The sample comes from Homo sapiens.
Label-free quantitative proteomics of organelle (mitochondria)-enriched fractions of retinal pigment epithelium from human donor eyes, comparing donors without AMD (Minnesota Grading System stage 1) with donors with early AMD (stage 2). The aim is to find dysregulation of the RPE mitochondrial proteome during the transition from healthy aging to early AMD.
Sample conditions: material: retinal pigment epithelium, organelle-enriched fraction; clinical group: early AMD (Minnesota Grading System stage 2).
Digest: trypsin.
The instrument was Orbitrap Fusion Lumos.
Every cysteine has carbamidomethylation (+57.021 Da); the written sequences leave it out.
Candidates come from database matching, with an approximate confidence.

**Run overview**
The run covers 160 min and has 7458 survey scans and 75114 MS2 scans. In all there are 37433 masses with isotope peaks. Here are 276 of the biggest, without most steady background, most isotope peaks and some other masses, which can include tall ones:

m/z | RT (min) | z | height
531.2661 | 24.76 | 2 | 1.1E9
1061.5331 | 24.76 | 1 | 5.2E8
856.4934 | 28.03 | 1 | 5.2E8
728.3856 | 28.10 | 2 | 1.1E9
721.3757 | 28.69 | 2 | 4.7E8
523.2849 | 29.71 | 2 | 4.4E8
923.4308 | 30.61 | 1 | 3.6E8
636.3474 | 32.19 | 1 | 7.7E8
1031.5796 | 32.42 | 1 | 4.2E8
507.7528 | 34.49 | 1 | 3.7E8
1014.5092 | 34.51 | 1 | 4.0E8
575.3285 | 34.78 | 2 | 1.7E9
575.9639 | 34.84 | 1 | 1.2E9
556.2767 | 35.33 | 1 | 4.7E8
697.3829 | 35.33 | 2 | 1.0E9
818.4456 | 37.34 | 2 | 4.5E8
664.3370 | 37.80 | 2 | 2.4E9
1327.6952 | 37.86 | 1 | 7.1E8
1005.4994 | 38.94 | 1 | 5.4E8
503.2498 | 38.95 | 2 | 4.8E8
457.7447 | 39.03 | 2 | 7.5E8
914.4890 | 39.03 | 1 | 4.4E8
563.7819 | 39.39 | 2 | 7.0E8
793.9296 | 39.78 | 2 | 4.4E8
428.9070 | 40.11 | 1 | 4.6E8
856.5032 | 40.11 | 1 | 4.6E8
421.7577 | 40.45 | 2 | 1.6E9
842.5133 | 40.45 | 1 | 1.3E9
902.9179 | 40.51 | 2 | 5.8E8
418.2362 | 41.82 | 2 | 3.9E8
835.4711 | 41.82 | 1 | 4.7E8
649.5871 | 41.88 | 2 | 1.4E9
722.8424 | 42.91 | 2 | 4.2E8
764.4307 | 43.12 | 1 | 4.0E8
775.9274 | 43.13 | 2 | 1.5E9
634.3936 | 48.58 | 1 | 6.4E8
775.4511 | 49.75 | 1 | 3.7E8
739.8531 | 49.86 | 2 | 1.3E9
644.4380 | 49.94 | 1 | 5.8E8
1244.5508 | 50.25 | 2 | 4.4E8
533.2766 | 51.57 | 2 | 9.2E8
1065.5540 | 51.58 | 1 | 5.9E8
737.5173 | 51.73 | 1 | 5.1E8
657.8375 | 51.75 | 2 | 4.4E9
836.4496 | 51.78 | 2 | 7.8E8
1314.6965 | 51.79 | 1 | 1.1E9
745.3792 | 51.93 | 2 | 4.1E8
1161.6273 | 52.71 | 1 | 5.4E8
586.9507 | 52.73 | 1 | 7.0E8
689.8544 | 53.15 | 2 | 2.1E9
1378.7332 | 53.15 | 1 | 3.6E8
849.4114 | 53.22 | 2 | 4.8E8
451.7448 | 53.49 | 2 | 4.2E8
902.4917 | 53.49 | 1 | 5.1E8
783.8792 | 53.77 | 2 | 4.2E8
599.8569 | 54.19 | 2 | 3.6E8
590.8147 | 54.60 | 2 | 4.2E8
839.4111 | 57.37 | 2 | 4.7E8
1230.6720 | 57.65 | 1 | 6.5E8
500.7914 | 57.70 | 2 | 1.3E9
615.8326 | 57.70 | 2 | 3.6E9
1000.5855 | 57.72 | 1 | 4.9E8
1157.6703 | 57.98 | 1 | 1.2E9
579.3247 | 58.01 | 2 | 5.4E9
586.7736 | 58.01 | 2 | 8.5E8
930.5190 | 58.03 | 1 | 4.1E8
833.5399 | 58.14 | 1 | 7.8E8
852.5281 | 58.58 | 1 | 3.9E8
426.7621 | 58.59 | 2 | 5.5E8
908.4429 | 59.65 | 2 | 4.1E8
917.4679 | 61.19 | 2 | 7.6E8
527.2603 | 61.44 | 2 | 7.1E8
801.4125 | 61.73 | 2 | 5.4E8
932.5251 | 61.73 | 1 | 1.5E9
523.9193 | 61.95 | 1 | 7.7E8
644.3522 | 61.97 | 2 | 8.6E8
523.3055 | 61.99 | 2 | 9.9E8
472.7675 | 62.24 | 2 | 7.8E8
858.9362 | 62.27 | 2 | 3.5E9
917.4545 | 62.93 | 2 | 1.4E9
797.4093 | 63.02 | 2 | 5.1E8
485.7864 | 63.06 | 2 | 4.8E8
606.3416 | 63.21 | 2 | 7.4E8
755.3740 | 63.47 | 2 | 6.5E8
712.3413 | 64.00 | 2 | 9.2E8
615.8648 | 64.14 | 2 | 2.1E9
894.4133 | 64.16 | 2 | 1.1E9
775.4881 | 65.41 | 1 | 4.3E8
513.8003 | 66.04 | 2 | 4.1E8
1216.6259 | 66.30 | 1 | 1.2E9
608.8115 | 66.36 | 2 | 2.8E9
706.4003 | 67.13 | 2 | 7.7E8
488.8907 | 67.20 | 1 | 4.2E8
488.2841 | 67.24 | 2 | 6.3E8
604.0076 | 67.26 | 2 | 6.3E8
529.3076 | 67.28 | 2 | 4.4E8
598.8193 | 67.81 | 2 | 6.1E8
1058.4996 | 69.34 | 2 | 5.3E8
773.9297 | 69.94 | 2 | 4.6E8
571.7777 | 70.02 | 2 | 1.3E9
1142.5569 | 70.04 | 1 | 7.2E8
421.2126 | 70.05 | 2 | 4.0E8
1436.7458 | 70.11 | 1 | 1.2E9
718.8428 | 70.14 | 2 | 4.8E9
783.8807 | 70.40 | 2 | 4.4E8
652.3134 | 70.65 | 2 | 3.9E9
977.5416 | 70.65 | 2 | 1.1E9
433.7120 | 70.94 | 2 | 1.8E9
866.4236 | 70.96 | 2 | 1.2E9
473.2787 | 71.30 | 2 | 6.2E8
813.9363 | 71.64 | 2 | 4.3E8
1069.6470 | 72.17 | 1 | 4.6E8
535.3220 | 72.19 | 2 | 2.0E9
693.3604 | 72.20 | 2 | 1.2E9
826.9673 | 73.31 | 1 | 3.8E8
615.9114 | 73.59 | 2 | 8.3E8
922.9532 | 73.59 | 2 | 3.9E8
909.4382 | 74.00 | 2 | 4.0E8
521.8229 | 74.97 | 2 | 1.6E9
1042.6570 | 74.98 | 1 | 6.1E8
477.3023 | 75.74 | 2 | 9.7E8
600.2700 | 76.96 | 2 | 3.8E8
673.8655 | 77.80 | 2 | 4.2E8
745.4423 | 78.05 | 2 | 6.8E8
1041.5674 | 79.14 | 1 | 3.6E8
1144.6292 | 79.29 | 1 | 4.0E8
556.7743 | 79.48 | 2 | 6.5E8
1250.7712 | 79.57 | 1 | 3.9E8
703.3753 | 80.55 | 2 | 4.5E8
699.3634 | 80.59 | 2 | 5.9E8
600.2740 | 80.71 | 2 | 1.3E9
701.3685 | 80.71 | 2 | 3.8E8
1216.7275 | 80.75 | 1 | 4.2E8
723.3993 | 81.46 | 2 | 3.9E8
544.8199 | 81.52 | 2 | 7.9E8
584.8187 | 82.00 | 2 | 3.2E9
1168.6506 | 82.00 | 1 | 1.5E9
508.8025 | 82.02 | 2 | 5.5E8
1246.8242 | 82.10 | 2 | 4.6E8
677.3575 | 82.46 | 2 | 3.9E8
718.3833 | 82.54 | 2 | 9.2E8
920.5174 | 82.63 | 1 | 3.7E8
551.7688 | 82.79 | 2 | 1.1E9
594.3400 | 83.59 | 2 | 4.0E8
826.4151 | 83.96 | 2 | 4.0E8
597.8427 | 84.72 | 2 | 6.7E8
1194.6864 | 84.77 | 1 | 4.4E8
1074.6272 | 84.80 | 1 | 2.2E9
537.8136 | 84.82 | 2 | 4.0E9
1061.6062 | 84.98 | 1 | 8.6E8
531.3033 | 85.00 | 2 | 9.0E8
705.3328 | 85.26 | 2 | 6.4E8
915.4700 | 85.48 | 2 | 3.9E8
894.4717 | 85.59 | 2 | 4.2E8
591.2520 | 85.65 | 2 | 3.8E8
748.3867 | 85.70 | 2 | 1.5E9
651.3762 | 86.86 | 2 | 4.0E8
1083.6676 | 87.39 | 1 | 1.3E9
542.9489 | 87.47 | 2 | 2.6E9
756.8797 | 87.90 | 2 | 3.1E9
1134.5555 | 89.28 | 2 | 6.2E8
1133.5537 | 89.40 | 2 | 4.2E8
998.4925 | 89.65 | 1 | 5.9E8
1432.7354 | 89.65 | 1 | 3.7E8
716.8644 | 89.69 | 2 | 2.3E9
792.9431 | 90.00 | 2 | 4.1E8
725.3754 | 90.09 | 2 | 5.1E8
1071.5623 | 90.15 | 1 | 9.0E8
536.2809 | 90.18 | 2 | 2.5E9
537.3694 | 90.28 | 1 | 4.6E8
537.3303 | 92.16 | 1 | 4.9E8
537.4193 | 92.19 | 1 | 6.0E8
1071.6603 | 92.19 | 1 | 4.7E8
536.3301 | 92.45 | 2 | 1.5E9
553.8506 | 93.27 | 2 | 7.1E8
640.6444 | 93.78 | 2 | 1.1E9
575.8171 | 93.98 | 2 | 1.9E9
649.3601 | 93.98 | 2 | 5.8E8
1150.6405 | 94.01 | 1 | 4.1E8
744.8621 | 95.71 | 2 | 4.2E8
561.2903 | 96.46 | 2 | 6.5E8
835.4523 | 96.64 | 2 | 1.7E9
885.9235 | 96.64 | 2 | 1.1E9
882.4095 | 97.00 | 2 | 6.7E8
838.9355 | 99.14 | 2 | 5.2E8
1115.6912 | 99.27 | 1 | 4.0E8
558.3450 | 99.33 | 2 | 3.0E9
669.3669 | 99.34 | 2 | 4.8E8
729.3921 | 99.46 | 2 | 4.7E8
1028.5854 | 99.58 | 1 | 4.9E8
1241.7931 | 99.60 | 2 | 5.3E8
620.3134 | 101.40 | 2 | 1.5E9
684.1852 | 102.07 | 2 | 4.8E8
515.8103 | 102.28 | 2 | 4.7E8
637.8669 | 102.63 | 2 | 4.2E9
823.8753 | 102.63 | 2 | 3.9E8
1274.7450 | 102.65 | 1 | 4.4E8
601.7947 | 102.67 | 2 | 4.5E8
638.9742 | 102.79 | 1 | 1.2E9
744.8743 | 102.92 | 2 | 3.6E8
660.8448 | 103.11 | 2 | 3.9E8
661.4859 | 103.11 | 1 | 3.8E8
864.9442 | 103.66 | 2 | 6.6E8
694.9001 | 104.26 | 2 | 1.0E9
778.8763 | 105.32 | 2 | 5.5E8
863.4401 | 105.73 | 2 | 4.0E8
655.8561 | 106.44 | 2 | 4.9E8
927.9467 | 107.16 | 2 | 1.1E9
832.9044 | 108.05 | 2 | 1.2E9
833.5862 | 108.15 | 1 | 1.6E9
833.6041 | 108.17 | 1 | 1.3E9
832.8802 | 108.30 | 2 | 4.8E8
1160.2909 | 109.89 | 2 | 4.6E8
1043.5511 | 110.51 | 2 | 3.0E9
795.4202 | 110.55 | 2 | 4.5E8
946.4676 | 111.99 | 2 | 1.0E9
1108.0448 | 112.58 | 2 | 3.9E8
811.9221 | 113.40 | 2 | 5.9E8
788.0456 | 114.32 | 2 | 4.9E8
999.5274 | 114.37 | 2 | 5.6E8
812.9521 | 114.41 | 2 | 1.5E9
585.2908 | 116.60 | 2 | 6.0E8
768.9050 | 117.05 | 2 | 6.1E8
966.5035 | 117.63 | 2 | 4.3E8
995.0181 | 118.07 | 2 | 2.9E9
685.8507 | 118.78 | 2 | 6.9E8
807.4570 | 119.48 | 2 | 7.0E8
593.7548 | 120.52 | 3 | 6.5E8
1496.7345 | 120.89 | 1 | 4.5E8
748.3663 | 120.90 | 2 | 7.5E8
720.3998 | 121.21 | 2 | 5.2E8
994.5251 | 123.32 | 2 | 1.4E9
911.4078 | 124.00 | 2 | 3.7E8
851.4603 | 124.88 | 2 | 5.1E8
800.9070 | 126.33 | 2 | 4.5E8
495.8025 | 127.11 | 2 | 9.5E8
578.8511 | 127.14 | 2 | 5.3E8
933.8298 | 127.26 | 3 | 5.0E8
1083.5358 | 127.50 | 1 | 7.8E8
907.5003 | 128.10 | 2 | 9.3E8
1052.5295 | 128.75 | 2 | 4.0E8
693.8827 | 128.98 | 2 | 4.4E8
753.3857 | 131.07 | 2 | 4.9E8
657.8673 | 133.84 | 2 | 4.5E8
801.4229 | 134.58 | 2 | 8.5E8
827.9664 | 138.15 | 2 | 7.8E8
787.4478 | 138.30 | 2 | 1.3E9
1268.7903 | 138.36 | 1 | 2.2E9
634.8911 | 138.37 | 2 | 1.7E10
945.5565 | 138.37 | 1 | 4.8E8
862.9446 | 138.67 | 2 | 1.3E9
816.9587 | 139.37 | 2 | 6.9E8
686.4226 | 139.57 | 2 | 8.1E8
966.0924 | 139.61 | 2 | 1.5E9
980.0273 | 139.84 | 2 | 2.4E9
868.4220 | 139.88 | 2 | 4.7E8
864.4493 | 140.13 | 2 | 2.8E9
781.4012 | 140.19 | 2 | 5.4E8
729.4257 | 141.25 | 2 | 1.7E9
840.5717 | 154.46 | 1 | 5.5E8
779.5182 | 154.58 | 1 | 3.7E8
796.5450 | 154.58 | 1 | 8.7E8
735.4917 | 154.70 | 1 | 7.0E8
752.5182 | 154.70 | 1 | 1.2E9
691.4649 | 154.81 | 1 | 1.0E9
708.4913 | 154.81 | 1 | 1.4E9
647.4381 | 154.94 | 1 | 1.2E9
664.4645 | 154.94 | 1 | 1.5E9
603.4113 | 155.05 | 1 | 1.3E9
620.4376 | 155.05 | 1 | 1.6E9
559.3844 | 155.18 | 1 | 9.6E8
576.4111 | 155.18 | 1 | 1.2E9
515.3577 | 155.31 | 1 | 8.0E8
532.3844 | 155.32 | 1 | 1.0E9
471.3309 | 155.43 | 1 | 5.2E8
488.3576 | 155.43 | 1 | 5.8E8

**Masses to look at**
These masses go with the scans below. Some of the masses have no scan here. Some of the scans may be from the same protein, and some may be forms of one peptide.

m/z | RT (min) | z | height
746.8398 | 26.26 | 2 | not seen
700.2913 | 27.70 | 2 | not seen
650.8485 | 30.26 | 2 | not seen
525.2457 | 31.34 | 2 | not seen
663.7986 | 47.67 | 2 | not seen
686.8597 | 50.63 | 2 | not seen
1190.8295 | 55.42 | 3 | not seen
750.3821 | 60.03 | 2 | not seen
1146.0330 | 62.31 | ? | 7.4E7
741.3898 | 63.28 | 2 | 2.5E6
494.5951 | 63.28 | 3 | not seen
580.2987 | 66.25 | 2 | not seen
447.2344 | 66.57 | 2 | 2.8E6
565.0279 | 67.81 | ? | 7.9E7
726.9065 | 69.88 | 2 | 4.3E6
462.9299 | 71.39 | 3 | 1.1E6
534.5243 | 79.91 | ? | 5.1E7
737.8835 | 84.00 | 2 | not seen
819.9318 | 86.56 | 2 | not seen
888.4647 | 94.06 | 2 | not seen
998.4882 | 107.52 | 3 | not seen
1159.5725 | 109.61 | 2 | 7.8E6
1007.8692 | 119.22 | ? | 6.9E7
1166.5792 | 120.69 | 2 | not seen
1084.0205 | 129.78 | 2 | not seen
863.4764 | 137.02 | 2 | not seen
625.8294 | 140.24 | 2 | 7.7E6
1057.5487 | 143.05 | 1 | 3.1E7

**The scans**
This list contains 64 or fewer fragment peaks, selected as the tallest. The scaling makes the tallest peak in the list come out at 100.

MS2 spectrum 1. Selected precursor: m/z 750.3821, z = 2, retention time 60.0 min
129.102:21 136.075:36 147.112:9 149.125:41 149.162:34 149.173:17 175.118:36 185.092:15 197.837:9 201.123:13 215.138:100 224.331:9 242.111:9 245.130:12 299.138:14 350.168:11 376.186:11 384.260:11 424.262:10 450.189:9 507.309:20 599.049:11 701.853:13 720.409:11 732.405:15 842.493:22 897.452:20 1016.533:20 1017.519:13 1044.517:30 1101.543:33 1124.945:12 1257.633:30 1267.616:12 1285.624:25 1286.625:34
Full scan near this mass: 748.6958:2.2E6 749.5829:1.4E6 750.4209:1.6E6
Assignment: RGPLSQNGSFGPSPV - probable, 90%
Protein: Transport and Golgi organization protein 1 homolog (MIA3, Q5JRA6)
Marked peaks:
215.14: y2+
242.11: internal GPS
424.26: b4+
897.45: b9+
1044.52: b10+
1101.54: b11+
1257.63: a13+
1267.62: b13-H2O+
1285.62: b13+
1286.63: y13+

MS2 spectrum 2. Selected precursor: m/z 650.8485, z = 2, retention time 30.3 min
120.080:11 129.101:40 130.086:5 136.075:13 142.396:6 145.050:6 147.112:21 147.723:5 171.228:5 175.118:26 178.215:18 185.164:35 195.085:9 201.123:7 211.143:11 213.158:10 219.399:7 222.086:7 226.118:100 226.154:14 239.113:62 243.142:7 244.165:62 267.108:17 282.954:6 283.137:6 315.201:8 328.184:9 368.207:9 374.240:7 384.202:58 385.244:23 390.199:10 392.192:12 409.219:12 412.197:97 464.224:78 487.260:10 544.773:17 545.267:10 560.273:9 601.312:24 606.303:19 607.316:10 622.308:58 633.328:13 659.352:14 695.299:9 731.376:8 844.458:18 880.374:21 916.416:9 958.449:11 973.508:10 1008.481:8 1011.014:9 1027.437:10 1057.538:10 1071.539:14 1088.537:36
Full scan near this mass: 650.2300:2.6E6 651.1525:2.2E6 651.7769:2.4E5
Assignment: VLDEGKVNMAPK - secure, 99%
Protein: Transport and Golgi organization protein 1 homolog (MIA3, Q5JRA6)
Marked peaks:
129.10: y1-H2O+
130.09: y1-NH3+
147.11: y1+
185.16: a2+
213.16: b2+
226.15: y2-H2O+
244.17: y2+
315.20: y3+
328.18: b3+
487.26: y9++
544.77: y10++
601.31: y11++
659.35: y6+
844.46: y8+
973.51: y9+
1057.54: b10+
1088.54: y10+

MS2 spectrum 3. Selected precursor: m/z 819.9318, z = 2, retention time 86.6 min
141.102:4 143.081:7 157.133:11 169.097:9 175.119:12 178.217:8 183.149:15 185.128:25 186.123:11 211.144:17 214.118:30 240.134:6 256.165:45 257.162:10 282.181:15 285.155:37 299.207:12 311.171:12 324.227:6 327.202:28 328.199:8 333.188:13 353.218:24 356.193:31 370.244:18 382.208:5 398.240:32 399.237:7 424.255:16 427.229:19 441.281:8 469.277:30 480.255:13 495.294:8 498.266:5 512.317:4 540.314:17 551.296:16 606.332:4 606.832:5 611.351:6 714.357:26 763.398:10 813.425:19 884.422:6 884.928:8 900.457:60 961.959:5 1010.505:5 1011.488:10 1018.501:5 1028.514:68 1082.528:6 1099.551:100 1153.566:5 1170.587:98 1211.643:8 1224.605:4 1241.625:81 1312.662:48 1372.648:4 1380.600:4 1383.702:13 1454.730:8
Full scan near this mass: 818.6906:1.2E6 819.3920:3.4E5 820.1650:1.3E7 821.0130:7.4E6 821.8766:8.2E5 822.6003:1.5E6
Assignment: LAAAAAAAQSVYAFSAR - secure, 99%
Protein: Glutathione peroxidase 1 (GPX1, P07203)
Marked peaks:
143.08: internal AA
157.13: a2+
175.12: y1+
185.13: b2+
214.12: internal AAA
256.17: b3+
285.16: internal AAAA
299.21: a4+
327.20: b4+
333.19: y3+
370.24: a5+
398.24: b5+
441.28: a6+
469.28: b6+
480.26: y4+
512.32: a7+
540.31: b7+
551.30: y5+
611.35: b8+
714.36: y6+
763.40: y16++
813.43: y7+
900.46: y8+
1010.51: y9-H2O+
1011.49: y9-NH3+
1028.51: y9+
1082.53: y10-NH3+
1099.55: y10+
1153.57: y11-NH3+
1170.59: y11+
1224.61: y12-NH3+
1241.63: y12+
1312.66: y13+
1383.70: y14+
1454.73: y15+

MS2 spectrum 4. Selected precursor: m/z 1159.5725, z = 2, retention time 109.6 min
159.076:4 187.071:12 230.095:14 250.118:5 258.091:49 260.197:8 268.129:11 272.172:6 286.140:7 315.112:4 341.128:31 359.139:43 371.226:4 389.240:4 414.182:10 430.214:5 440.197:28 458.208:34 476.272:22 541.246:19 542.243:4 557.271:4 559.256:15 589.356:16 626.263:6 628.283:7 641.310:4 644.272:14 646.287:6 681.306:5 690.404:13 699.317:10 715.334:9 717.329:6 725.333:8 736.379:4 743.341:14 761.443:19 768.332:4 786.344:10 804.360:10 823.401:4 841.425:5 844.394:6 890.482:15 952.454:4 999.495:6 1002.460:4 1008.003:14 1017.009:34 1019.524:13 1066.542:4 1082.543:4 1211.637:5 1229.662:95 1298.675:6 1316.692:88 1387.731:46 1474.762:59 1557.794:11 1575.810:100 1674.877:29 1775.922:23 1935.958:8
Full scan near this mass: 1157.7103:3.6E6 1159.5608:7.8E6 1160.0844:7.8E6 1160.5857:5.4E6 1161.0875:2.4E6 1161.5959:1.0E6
Assignment: GEVPCTVTSASPLEEATLSELK - secure, 99%
Protein: ATP synthase peripheral stalk subunit OSCP, mitochondrial (ATP5PO, P48047)
Marked peaks:
159.08: a2+
187.07: b2+
230.10: internal PC-CO
258.09: internal PC
260.20: y2+
268.13: b3-H2O+
286.14: b3+
341.13: internal PCT-H2O
359.14: internal PCT
371.23: y3-H2O+
389.24: y3+
458.21: internal VPCT
476.27: y4+
559.26: internal PCTVT
589.36: y5+
626.26: b6-H2O+
641.31: internal PLEEAT
644.27: b6+
646.29: internal PCTVTS
690.40: y6+
725.33: b7-H2O+
743.34: b7+
761.44: y7+
844.39: b8+
890.48: y8+
1002.46: b10+
1008.00: y19-H2O++
1017.01: y19++
1019.52: y9+
1066.54: y20++
1229.66: y11+
1298.68: y12-H2O+
1316.69: y12+
1387.73: y13+
1474.76: y14+
1557.79: y15-H2O+
1575.81: y15+
1674.88: y16+
1775.92: y17+
1935.96: y18+

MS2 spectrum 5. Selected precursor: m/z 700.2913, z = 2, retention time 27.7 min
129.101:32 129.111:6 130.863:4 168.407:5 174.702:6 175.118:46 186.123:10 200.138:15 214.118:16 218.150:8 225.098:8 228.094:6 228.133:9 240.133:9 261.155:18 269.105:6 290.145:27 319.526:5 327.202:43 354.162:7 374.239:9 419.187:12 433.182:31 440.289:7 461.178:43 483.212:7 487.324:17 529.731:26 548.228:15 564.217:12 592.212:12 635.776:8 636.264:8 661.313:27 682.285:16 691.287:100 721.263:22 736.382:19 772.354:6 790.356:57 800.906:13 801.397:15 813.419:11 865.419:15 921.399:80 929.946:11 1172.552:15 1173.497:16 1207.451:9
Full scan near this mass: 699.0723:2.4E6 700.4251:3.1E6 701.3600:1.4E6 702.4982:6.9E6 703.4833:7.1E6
Assignment: EPDHMELEEDR - secure, 99%
Protein: Proton-coupled zinc antiporter SLC30A1 (SLC30A1, Q9Y6M5)
Marked peaks:
175.12: y1+
269.11: internal HM
290.15: y2+
419.19: y3+
461.18: b4-H2O+
529.73: y8++
548.23: y4+
592.21: b5-H2O+
635.78: y10++
661.31: y5+
691.29: precursor-H2O++
721.26: b6-H2O+
790.36: y6+
921.40: y7+
1207.45: b10-H2O+

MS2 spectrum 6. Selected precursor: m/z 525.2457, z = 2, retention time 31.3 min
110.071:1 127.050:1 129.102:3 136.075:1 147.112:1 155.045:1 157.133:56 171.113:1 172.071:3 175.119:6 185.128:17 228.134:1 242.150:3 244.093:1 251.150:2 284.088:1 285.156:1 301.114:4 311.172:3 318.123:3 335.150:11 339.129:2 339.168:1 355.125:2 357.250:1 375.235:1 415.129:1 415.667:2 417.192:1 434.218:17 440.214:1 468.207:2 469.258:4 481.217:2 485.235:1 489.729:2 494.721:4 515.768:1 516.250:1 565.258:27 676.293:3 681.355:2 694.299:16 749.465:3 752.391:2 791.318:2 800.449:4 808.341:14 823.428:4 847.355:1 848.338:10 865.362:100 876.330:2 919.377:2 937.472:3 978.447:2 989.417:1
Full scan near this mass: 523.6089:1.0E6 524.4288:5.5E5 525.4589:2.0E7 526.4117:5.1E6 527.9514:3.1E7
Assignment: ALGNEMVCR - secure, 99%
Protein: RPE-retinal G protein-coupled receptor (RGR, P47804)
Marked peaks:
157.13: a2+
171.11: internal LG
172.07: internal GN
175.12: y1+
185.13: b2+
242.15: b3+
244.09: internal NE
285.16: internal LGN
301.11: internal GNE
318.12: y2-NH3+
335.15: y2+
339.17: b4-NH3+
417.19: y3-NH3+
434.22: y3+
468.21: b5-NH3+
481.22: y8-NH3++
485.24: b5+
489.73: y8++
565.26: y4+
676.29: y5-H2O+
694.30: y5+
791.32: y6-NH3+
808.34: y6+
847.36: y7-H2O+
848.34: y7-NH3+
865.36: y7+
978.45: y8+

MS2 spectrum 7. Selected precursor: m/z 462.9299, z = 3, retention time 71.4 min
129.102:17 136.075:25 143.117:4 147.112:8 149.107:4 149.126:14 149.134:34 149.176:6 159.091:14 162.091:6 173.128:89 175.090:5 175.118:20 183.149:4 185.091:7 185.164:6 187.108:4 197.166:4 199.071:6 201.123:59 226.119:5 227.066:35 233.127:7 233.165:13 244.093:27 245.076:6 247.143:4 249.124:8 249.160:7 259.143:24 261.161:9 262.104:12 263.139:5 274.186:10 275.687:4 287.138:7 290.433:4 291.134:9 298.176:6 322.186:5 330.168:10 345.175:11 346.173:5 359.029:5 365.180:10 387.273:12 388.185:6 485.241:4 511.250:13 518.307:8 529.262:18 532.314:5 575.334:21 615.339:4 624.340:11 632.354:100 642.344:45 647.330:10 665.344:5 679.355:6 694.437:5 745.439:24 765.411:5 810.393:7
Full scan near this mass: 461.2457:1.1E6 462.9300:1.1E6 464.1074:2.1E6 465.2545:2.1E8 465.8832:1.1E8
Assignment: KTDPSILGGMIVR - secure, 99%
Protein: ATP synthase peripheral stalk subunit OSCP, mitochondrial (ATP5PO, P48047)
Marked peaks:
175.12: y1+
274.19: y2+
298.18: internal PSI
345.18: b3+
387.27: y3+
511.25: b5-H2O+
518.31: y4+
529.26: b5+
575.33: y5+
624.34: b6-H2O+
632.35: y6+
642.34: b6+
745.44: y7+

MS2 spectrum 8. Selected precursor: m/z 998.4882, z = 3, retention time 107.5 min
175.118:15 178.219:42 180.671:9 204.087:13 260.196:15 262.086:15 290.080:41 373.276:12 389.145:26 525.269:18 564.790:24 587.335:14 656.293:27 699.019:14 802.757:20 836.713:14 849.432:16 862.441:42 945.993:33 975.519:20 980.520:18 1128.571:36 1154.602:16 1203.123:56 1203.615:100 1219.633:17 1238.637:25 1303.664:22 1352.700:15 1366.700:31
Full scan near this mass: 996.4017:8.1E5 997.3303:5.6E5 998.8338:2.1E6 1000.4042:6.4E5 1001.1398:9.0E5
Assignment: CEVEAPGPVHVYWLLDGAPVQDTERR - probable, 90%
Protein: Inactive tyrosine-protein kinase 7 (PTK7, Q13308)
Marked peaks:
175.12: y1+
262.09: a2+
290.08: b2+
389.15: b3+
564.79: y10++
1128.57: y10+
1154.60: y20++
1203.12: y21++
1203.62: y21++ M+1
1238.64: y22++
1352.70: y24++

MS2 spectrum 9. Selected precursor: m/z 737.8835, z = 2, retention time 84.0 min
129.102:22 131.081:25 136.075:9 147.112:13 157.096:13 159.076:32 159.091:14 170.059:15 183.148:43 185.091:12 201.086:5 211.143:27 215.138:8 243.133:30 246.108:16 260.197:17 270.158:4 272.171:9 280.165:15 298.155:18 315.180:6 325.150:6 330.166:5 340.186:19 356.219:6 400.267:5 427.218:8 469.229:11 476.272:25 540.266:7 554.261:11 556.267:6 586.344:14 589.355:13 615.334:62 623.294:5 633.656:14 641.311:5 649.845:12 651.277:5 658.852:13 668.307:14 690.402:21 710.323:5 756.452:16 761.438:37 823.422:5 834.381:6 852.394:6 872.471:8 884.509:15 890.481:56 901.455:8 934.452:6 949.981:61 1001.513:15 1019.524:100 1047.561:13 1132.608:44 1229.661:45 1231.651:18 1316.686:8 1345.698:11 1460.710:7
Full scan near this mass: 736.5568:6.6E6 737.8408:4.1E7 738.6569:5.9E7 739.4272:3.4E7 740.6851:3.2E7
Relative to scan 4, this peptide measures about 843.38 Da lighter. Shared peaks include that scan's y4+, y5+, y6+, y7+, y8+, y9+, y11+ and y12+. Shifted by that mass: that scan's b10+ to 159.08 (b2+ here).
Assignment: SASPLEEATLSELK - secure, 99%
Protein: ATP synthase peripheral stalk subunit OSCP, mitochondrial (ATP5PO, P48047)
Marked peaks:
129.10: y1-H2O+
131.08: a2+
147.11: y1+
157.10: internal SP-CO
159.08: b2+
183.15: internal PL-CO
185.09: internal SP
201.09: internal EA
211.14: internal PL
215.14: internal TL
243.13: internal LE
246.11: b3+
260.20: y2+
325.15: b4-H2O+
330.17: internal LSE
340.19: internal PLE
427.22: internal SPLE
469.23: internal PLEE
476.27: y4+
540.27: internal PLEEA
589.36: y5+
615.33: y11++
641.31: internal PLEEAT
649.85: y12-H2O++
658.85: y12++
690.40: y6+
761.44: y7+
872.47: y8-H2O+
890.48: y8+
1001.51: y9-H2O+
1019.52: y9+
1132.61: y10+
1229.66: y11+
1316.69: y12+

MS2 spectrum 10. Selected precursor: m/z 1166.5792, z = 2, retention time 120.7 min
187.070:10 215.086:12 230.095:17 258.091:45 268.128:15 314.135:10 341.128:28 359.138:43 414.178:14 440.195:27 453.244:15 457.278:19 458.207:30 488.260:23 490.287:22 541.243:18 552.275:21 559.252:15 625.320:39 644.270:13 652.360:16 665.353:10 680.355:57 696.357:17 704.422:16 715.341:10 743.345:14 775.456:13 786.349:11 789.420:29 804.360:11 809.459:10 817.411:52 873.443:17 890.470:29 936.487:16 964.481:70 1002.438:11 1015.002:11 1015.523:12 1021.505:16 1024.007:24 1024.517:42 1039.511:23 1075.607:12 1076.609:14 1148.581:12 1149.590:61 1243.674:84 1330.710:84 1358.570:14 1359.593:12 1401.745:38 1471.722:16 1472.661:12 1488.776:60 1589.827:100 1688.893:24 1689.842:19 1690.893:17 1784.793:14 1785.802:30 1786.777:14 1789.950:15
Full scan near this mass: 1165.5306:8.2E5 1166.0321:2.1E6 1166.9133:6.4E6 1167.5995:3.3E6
Relative to scan 4, the neutral mass is about 14.01 Da heavier. The peaks in common include scan 4's b2+, b6+ and b7+. Moved by the same mass: scan 4's y4+ to 490.29, y6+ to 704.42, y7+ to 775.46, y11+ to 1243.67, y12+ to 1330.71.
Assignment: GEVPCTVTSASPLEEATLSE(me)LK - probable, 85%
Protein: ATP synthase peripheral stalk subunit OSCP, mitochondrial (ATP5PO, P48047)
Marked peaks:
187.07: b2+
268.13: b3-H2O+
341.13: internal PCT-H2O
359.14: internal PCT
458.21: internal VPCT
490.29: y4+
559.25: internal PCTVT
644.27: b6+
704.42: y6+
715.34: a7+
743.35: b7+
775.46: y7+
1015.00: y19-H2O++
1015.52: y9-H2O+
1024.01: y19++
1024.52: y19++ M+1
1243.67: y11+
1330.71: y12+
1401.75: y13+
1488.78: y14+
1589.83: y15+
1688.89: y16+
1789.95: y17+

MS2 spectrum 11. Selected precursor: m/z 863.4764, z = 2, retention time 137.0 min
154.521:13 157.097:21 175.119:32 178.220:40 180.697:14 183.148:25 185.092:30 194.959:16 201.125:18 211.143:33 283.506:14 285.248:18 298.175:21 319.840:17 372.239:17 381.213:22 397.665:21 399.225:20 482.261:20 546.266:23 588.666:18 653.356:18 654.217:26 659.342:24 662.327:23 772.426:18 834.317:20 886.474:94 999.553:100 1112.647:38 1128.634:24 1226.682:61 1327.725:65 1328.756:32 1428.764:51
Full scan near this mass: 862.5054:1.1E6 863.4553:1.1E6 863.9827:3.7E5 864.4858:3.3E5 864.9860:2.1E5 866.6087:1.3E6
Assignment: SPLTTNLINLLAENGR - secure, 99%
Protein: ATP synthase peripheral stalk subunit OSCP, mitochondrial (ATP5PO, P48047)
Marked peaks:
157.10: a2+
175.12: y1+
183.15: internal PL-CO
185.09: b2+
211.14: internal PL
298.18: b3+
381.21: b4-H2O+
399.23: b4+
482.26: b5-H2O+
546.27: y5+
659.34: y6+
772.43: y7+
886.47: y8+
999.55: y9+
1112.65: y10+
1226.68: y11+
1327.73: y12+
1428.76: y13+

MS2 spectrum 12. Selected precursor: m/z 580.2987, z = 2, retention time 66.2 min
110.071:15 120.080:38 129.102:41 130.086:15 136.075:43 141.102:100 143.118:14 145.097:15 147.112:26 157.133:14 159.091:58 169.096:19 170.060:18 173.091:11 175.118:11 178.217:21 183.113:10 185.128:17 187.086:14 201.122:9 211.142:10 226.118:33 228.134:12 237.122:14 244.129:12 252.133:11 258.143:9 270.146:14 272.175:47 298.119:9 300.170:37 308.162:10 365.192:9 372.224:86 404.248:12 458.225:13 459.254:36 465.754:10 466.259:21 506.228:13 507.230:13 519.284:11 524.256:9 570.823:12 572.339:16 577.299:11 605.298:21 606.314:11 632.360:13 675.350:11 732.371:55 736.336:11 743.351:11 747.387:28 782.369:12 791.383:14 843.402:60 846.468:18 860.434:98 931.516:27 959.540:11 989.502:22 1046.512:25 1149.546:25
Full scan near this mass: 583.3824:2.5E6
Assignment: IWQCLSPQK - secure, 99%
Protein: RPE-retinal G protein-coupled receptor (RGR, P47804)
Marked peaks:
129.10: y1-H2O+
130.09: y1-NH3+
147.11: y1+
159.09: imm(W)
258.14: y2-NH3+
272.18: a2+
300.17: b2+
372.22: y3+
459.25: y4+
572.34: y5+
732.37: y6+
843.40: y7-NH3+
860.43: y7+
1046.51: y8+

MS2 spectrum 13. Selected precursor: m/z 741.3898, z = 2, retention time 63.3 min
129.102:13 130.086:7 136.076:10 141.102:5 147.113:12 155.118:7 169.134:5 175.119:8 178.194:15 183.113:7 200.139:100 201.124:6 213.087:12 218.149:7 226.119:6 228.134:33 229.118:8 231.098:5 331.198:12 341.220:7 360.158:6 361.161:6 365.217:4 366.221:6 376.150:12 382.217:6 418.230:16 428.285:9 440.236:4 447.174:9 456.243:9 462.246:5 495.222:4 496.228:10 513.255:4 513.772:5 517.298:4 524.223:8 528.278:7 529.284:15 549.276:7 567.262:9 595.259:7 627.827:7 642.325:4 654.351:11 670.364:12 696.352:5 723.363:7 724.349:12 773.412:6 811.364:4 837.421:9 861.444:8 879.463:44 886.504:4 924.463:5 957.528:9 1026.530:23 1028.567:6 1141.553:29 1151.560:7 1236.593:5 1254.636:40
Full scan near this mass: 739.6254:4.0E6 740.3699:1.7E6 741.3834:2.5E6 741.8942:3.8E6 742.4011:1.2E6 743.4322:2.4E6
Assignment: NILDFPQHVSPSK - secure, 99%
Protein: Thimet oligopeptidase (THOP1, P52888)
Marked peaks:
129.10: y1-H2O+
130.09: y1-NH3+
147.11: y1+
200.14: a2+
201.12: internal LD-CO
226.12: internal PQ
228.13: b2+
229.12: internal LD
331.20: y3+
341.22: b3+
418.23: y4+
440.24: y8++
456.24: b4+
462.25: internal PQHV
513.77: y9++
517.30: y5+
549.28: internal PQHVS
627.83: y11++
654.35: y6+
861.44: y8-H2O+
879.46: y8+
1026.53: y9+
1141.55: y10+
1254.64: y11+

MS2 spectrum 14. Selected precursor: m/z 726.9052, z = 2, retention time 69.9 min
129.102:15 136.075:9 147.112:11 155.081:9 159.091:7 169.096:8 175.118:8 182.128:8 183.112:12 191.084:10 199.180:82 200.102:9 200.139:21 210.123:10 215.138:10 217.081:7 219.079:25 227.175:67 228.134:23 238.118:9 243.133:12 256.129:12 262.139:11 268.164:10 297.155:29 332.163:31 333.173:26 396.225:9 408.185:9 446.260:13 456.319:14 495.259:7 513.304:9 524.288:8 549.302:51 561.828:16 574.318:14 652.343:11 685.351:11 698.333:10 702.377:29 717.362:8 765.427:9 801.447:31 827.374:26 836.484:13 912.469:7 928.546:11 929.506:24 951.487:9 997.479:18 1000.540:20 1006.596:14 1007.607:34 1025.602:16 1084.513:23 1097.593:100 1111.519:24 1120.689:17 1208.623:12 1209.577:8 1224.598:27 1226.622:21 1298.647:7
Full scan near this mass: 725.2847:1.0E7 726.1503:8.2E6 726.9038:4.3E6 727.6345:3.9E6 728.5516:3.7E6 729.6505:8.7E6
Assignment: LLEPAQVQQLADK - secure, 99%
Protein: Xyloside xylosyltransferase 1 (XXYLT1, Q8NBI6)
Marked peaks:
129.10: y1-H2O+
147.11: y1+
169.10: internal PA
199.18: a2+
200.10: internal AQ
200.14: internal QV-CO
215.14: internal LE-CO
227.18: b2+
228.13: internal QV
243.13: internal LE
262.14: y2+
297.16: internal PAQ
333.17: y3+
396.23: internal PAQV
446.26: y4+
549.30: y10++
574.32: y5+
652.34: internal PAQVQQ
685.35: y6-NH3+
702.38: y6+
801.45: y7+
912.47: y8-NH3+
929.51: y8+
1000.54: y9+
1097.59: y10+
1208.62: y11-H2O+

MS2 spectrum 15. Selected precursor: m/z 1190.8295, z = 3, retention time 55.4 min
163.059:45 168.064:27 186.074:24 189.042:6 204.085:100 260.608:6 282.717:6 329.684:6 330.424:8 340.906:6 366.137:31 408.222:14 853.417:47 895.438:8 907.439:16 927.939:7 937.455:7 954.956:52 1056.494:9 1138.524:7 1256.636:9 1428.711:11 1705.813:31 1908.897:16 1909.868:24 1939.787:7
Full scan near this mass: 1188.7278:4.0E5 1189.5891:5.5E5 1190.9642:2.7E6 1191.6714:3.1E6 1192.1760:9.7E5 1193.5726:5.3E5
Assignment: N(HexNAc2Hex9)YTADYDKTLIFNK - probable, 90%
Protein: Erlin-1 (ERLIN1, O75477)
Marked peaks:
168.06: ox HexNAc-2H2O
186.07: ox HexNAc-H2O
204.09: ox HexNAc
366.14: ox HexHexNAc
408.22: y3+
853.42: Y0++
954.96: Y1++
1056.49: Y2++
1256.64: y10+
1428.71: y12+
1705.81: Y0+
1908.90: Y1+

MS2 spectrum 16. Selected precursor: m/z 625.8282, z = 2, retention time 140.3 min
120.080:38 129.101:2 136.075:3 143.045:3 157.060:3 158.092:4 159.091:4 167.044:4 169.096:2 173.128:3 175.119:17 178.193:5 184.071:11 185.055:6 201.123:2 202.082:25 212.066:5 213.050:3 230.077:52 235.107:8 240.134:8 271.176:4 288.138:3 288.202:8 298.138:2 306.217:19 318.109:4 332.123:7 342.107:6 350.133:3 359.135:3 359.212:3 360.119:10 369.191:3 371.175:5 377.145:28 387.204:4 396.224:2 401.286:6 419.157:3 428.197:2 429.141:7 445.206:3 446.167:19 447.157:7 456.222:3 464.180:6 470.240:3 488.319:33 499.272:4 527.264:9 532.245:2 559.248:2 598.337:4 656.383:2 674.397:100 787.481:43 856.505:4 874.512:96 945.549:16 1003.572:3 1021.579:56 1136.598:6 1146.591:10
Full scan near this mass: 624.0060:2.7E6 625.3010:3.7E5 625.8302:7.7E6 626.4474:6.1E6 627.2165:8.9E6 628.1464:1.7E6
Assignment: NDFSIWSILR - secure, 99%
Protein: Oxysterol-binding protein-related protein 1 (OSBPL1A, Q9BXW6)
Marked peaks:
120.08: imm(F)
158.09: y1-NH3+
159.09: imm(W)
173.13: internal SI-CO
175.12: y1+
201.12: internal SI
202.08: a2+
212.07: b2-H2O+
213.05: b2-NH3+
230.08: b2+
235.11: internal FS
271.18: y2-NH3+
288.20: y2+
332.12: internal DFS-H2O
350.13: internal DFS
359.14: b3-H2O+
360.12: b3-NH3+
369.19: internal SIW-H2O
377.15: b3+
387.20: internal SIW
401.29: y3+
446.17: b4-H2O+
464.18: b4+
488.32: y4+
559.25: b5-H2O+
656.38: y5-H2O+
674.40: y5+
787.48: y6+
856.51: y7-H2O+
874.51: y7+
1003.57: y8-H2O+
1021.58: y8+
1136.60: y9+

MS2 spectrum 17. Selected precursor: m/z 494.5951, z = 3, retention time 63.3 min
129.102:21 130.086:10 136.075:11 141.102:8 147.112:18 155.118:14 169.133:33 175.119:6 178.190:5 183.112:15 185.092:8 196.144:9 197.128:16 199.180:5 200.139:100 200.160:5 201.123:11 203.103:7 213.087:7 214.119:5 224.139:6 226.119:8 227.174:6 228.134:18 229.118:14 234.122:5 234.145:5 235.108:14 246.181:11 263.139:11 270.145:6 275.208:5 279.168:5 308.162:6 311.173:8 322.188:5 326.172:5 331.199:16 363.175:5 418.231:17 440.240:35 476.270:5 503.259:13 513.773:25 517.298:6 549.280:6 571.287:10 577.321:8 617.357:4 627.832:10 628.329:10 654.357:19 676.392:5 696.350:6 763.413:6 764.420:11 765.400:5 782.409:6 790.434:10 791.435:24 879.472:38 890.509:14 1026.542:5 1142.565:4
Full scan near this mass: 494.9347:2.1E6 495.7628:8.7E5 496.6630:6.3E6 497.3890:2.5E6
Same neutral mass as scan 13, at another charge and at about the same time. Shared peaks include scan 13's y4+, y5+, y6+, y8+, y8++, y9+, y9++ and y11++.
Assignment: NILDFPQHVSPSK - secure, 99%
Protein: Thimet oligopeptidase (THOP1, P52888)
Marked peaks:
129.10: y1-H2O+
130.09: y1-NH3+
147.11: y1+
185.09: internal SP
199.18: internal IL-CO
200.14: a2+
201.12: internal LD-CO
226.12: internal PQ
227.17: internal IL
228.13: b2+
229.12: internal LD
234.15: y2+
331.20: y3+
363.18: internal PQH
418.23: y4+
440.24: y8++
513.77: y9++
517.30: y5+
549.28: internal PQHVS
571.29: y10++
627.83: y11++
628.33: y11++ M+1
654.36: y6+
764.42: y7-H2O+
765.40: y7-NH3+
782.41: y7+
879.47: y8+
1026.54: y9+

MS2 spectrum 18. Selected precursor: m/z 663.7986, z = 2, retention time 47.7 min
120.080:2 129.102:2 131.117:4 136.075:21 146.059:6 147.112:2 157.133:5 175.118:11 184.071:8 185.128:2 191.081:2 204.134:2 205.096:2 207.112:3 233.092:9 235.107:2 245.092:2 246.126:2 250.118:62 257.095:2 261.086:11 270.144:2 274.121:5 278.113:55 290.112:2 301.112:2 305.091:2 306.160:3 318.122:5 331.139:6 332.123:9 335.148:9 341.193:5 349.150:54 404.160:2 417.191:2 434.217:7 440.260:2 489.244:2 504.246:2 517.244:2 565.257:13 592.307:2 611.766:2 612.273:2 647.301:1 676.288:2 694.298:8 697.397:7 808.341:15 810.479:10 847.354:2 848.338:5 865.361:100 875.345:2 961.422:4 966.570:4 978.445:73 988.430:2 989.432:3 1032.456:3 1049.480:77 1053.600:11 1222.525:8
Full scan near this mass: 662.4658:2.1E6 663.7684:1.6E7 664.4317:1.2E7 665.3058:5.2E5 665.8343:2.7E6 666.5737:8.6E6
Against scan 6, this peptide measures about 277.11 Da heavier. The peaks in common include scan 6's y1+, y2+, y3+, y4+, y5+, y6+, y7+ and y8+.
Assignment: NYALGNEMVCR - secure, 99%
Protein: RPE-retinal G protein-coupled receptor (RGR, P47804)
Marked peaks:
136.08: imm(Y)
157.13: internal AL-CO
175.12: y1+
185.13: internal AL
207.11: internal YA-CO
235.11: internal YA
250.12: a2+
261.09: b2-NH3+
278.11: b2+
301.11: internal GNE
318.12: y2-NH3+
331.14: b3-H2O+
332.12: b3-NH3+
335.15: y2+
349.15: b3+
417.19: y3-NH3+
434.22: y3+
565.26: y4+
676.29: y5-H2O+
694.30: y5+
808.34: y6+
847.35: y7-H2O+
848.34: y7-NH3+
865.36: y7+
961.42: y8-NH3+
978.45: y8+
1032.46: y9-NH3+
1049.48: y9+

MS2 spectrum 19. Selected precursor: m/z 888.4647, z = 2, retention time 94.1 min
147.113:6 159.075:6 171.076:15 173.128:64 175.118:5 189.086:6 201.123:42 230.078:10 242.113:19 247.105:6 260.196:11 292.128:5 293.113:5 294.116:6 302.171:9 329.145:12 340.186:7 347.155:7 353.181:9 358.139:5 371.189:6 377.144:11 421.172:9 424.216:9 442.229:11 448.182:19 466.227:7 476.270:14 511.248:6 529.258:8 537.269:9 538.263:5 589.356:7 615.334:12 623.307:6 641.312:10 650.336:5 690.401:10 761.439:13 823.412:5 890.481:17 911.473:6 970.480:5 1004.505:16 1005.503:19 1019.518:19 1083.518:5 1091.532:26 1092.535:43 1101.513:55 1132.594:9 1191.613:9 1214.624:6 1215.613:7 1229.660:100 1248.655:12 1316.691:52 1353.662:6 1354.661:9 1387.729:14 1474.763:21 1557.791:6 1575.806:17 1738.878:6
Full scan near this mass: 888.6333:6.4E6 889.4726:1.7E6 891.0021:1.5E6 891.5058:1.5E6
Compared with scan 9, this peptide measures about 301.16 Da heavier. Recurring here: that scan's y5+, y6+, y7+, y8+, y9+, y11+, y11++ and y12+.
Assignment: TVTSASPLEEATLSELK - secure, 99%
Protein: ATP synthase peripheral stalk subunit OSCP, mitochondrial (ATP5PO, P48047)
Marked peaks:
147.11: y1+
159.08: internal SA
171.08: internal TS-H2O
173.13: a2+
189.09: internal TS
201.12: b2+
260.20: y2+
302.17: b3+
340.19: internal PLE
347.16: internal TSAS
371.19: b4-H2O+
442.23: b5-H2O+
476.27: y4+
529.26: b6-H2O+
589.36: y5+
615.33: y11++
641.31: internal PLEEAT
650.34: y12-NH3++
690.40: y6+
761.44: y7+
890.48: y8+
1019.52: y9+
1229.66: y11+
1316.69: y12+
1387.73: y13+
1474.76: y14+
1557.79: y15-H2O+
1575.81: y15+

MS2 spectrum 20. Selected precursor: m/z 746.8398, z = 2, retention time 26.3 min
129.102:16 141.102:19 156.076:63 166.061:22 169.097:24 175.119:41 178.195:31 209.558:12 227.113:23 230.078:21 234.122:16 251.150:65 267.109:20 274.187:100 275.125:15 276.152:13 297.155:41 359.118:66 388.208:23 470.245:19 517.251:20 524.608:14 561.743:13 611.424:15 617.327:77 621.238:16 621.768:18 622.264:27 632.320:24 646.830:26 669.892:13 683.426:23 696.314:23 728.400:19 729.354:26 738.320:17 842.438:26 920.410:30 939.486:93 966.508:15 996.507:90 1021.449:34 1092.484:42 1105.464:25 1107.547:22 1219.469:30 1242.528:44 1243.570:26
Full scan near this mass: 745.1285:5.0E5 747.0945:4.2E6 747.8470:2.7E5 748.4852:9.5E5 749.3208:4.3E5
Assignment: IHHELNQFCSAH - secure, 99%
Protein: Erlin-1 (ERLIN1, O75477)
Marked peaks:
156.08: y1+
227.11: y2+
251.15: b2+
388.21: b3+
517.25: b4+
621.24: y5+
621.77: y10++
622.26: y10++ M+1
738.32: precursor-NH3++
1105.46: y9+
1242.53: y10+

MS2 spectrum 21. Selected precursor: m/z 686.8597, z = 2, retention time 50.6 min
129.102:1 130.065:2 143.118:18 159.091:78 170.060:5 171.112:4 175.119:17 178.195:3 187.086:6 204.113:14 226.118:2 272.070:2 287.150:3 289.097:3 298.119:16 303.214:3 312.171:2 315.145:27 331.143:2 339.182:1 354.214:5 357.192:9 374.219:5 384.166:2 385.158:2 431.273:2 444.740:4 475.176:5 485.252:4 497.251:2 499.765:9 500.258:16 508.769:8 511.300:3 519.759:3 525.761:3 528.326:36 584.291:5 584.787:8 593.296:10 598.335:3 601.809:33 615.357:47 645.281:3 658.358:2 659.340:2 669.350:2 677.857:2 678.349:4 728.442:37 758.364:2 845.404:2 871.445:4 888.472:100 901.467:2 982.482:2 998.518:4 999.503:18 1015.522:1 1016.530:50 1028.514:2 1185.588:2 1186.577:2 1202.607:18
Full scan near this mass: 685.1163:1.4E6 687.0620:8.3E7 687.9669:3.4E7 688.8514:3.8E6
Assignment: GIWQCLSPQKR - secure, 99%
Protein: RPE-retinal G protein-coupled receptor (RGR, P47804)
Marked peaks:
143.12: a2+
159.09: imm(W)
171.11: b2+
175.12: y1+
226.12: internal PQ
287.15: internal WQ-CO
289.10: internal QC
303.21: y2+
315.15: internal WQ
339.18: b3-H2O+
354.21: internal PQK
357.19: b3+
431.27: y3+
444.74: y7++
475.18: internal WQC
485.25: b4+
499.77: y8-H2O++
500.26: y8-NH3++
508.77: y8++
511.30: y4-NH3+
528.33: y4+
593.30: y9-NH3++
598.34: y5-NH3+
601.81: y9++
615.36: y5+
645.28: b5+
658.36: y10++
677.86: precursor-H2O++
678.35: precursor-NH3++
728.44: y6+
758.36: b6+
845.40: b7+
871.45: y7-NH3+
888.47: y7+
998.52: y8-H2O+
999.50: y8-NH3+
1016.53: y8+
1185.59: y9-NH3+
1202.61: y9+

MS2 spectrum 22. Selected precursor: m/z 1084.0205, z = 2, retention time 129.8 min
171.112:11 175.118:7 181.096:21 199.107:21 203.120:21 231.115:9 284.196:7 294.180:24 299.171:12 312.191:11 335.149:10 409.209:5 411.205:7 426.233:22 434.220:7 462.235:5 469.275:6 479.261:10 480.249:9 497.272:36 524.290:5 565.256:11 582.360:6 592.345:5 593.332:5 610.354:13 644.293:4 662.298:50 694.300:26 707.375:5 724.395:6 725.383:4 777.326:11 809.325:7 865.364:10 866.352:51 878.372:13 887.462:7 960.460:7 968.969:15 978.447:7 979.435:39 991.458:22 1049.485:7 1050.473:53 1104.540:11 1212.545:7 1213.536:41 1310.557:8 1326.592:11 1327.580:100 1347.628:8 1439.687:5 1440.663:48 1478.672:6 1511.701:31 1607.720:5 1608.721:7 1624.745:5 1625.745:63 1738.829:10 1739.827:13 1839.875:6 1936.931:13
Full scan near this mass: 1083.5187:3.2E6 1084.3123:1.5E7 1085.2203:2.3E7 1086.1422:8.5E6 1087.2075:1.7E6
Relative to scan 18, the neutral mass is about 840.44 Da heavier. Recurring here: scan 18's y1+, y2+, y3+, y4+ and y5+.
Assignment: MVPTINAINYALGN(deam)EMVCR - secure, 99%
Protein: RPE-retinal G protein-coupled receptor (RGR, P47804)
Marked peaks:
171.11: internal LG
175.12: y1+
181.10: internal PT-H2O
199.11: internal PT
203.12: a2+
231.12: b2+
294.18: internal PTI-H2O
299.17: internal INA
312.19: internal PTI
335.15: y2+
411.21: b4-H2O+
426.23: internal PTIN
434.22: y3+
462.24: internal AINY
497.27: internal PTINA
524.29: b5-H2O+
565.26: y4+
610.35: internal PTINAI
694.30: y5+
809.33: y6+
866.35: y7+
960.46: y17-NH3++
968.97: y17++
979.44: y8+
1050.47: y9+
1213.54: y10+
1310.56: y11-NH3+
1327.58: y11+
1440.66: y12+
1511.70: y13+
1607.72: y14-H2O+
1608.72: y14-NH3+
1625.75: y14+
1738.83: y15+
1739.83: y15+ M+1
1839.88: y16+
1936.93: y17+

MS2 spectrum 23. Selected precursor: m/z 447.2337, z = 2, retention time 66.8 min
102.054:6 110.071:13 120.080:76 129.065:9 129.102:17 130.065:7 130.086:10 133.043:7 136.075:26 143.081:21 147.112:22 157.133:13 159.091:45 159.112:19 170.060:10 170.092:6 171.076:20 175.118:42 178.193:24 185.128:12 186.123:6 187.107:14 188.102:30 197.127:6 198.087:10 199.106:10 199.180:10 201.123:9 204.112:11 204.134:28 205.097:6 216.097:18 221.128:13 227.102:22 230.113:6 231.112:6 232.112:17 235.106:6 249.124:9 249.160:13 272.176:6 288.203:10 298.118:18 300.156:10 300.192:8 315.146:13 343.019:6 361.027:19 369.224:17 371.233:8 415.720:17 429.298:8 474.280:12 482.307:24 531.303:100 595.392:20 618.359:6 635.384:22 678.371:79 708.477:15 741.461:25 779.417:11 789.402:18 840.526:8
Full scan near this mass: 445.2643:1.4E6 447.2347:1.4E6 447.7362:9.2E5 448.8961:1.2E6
Assignment: NTFGWIR - secure, 99%
Protein: Proton-coupled zinc antiporter SLC30A1 (SLC30A1, Q9Y6M5)
Marked peaks:
120.08: imm(F)
159.09: imm(W)
175.12: y1+
188.10: a2+
198.09: b2-H2O+
216.10: b2+
288.20: y2+
474.28: y3+
531.30: y4+
678.37: y5+
779.42: y6+

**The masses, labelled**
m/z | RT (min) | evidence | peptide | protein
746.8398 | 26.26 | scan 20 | IHHELNQFCSAH | ERLIN1
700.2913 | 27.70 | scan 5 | EPDHMELEEDR | SLC30A1
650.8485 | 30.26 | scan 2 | VLDEGKVNMAPK | MIA3
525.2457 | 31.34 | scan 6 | ALGNEMVCR | RGR
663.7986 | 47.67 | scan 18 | NYALGNEMVCR | RGR
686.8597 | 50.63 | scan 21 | GIWQCLSPQKR | RGR
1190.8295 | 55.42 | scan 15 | N(HexNAc2Hex9)YTADYDKTLIFNK | ERLIN1
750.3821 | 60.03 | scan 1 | RGPLSQNGSFGPSPV | MIA3
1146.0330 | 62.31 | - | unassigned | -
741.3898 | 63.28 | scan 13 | NILDFPQHVSPSK | THOP1
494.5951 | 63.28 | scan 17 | NILDFPQHVSPSK | THOP1
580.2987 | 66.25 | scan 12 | IWQCLSPQK | RGR
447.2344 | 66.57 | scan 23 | NTFGWIR | SLC30A1
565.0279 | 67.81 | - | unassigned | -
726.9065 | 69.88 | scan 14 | LLEPAQVQQLADK | XXYLT1
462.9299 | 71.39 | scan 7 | KTDPSILGGMIVR | ATP5PO
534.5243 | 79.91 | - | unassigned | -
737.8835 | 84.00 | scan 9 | SASPLEEATLSELK | ATP5PO
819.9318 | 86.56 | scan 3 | LAAAAAAAQSVYAFSAR | GPX1
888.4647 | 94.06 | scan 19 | TVTSASPLEEATLSELK | ATP5PO
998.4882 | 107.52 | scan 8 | CEVEAPGPVHVYWLLDGAPVQDTERR | PTK7
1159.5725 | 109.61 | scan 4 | GEVPCTVTSASPLEEATLSELK | ATP5PO
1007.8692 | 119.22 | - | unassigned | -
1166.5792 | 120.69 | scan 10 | GEVPCTVTSASPLEEATLSE(me)LK | ATP5PO
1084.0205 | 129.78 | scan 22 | MVPTINAINYALGN(deam)EMVCR | RGR
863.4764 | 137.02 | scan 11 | SPLTTNLINLLAENGR | ATP5PO
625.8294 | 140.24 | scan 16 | NDFSIWSILR | OSBPL1A
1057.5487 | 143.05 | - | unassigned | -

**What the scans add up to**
- Scans 1 and 2: 2 peptides of Transport and Golgi organization protein 1 homolog (MIA3, Q5JRA6). These scans cover residues 1658-1672 and 1749-1760 of its 1907 residues.
- Scans 4, 7, 9, 10, 11 and 19: 5 peptides of ATP synthase peripheral stalk subunit OSCP, mitochondrial (ATP5PO, P48047). These scans cover residues 102-117, 137-158 and 176-188 of its 213 residues.
- Scans 5 and 23: 2 peptides of Proton-coupled zinc antiporter SLC30A1 (SLC30A1, Q9Y6M5). These scans cover residues 70-76 and 229-239 of its 507 residues.
- Scans 6, 12, 18, 21 and 22: 5 peptides of RPE-retinal G protein-coupled receptor (RGR, P47804). These scans cover residues 256-285 of its 291 residues.
- Scans 15 and 20: 2 peptides of Erlin-1 (ERLIN1, O75477). These scans cover residues 108-133 of its 348 residues.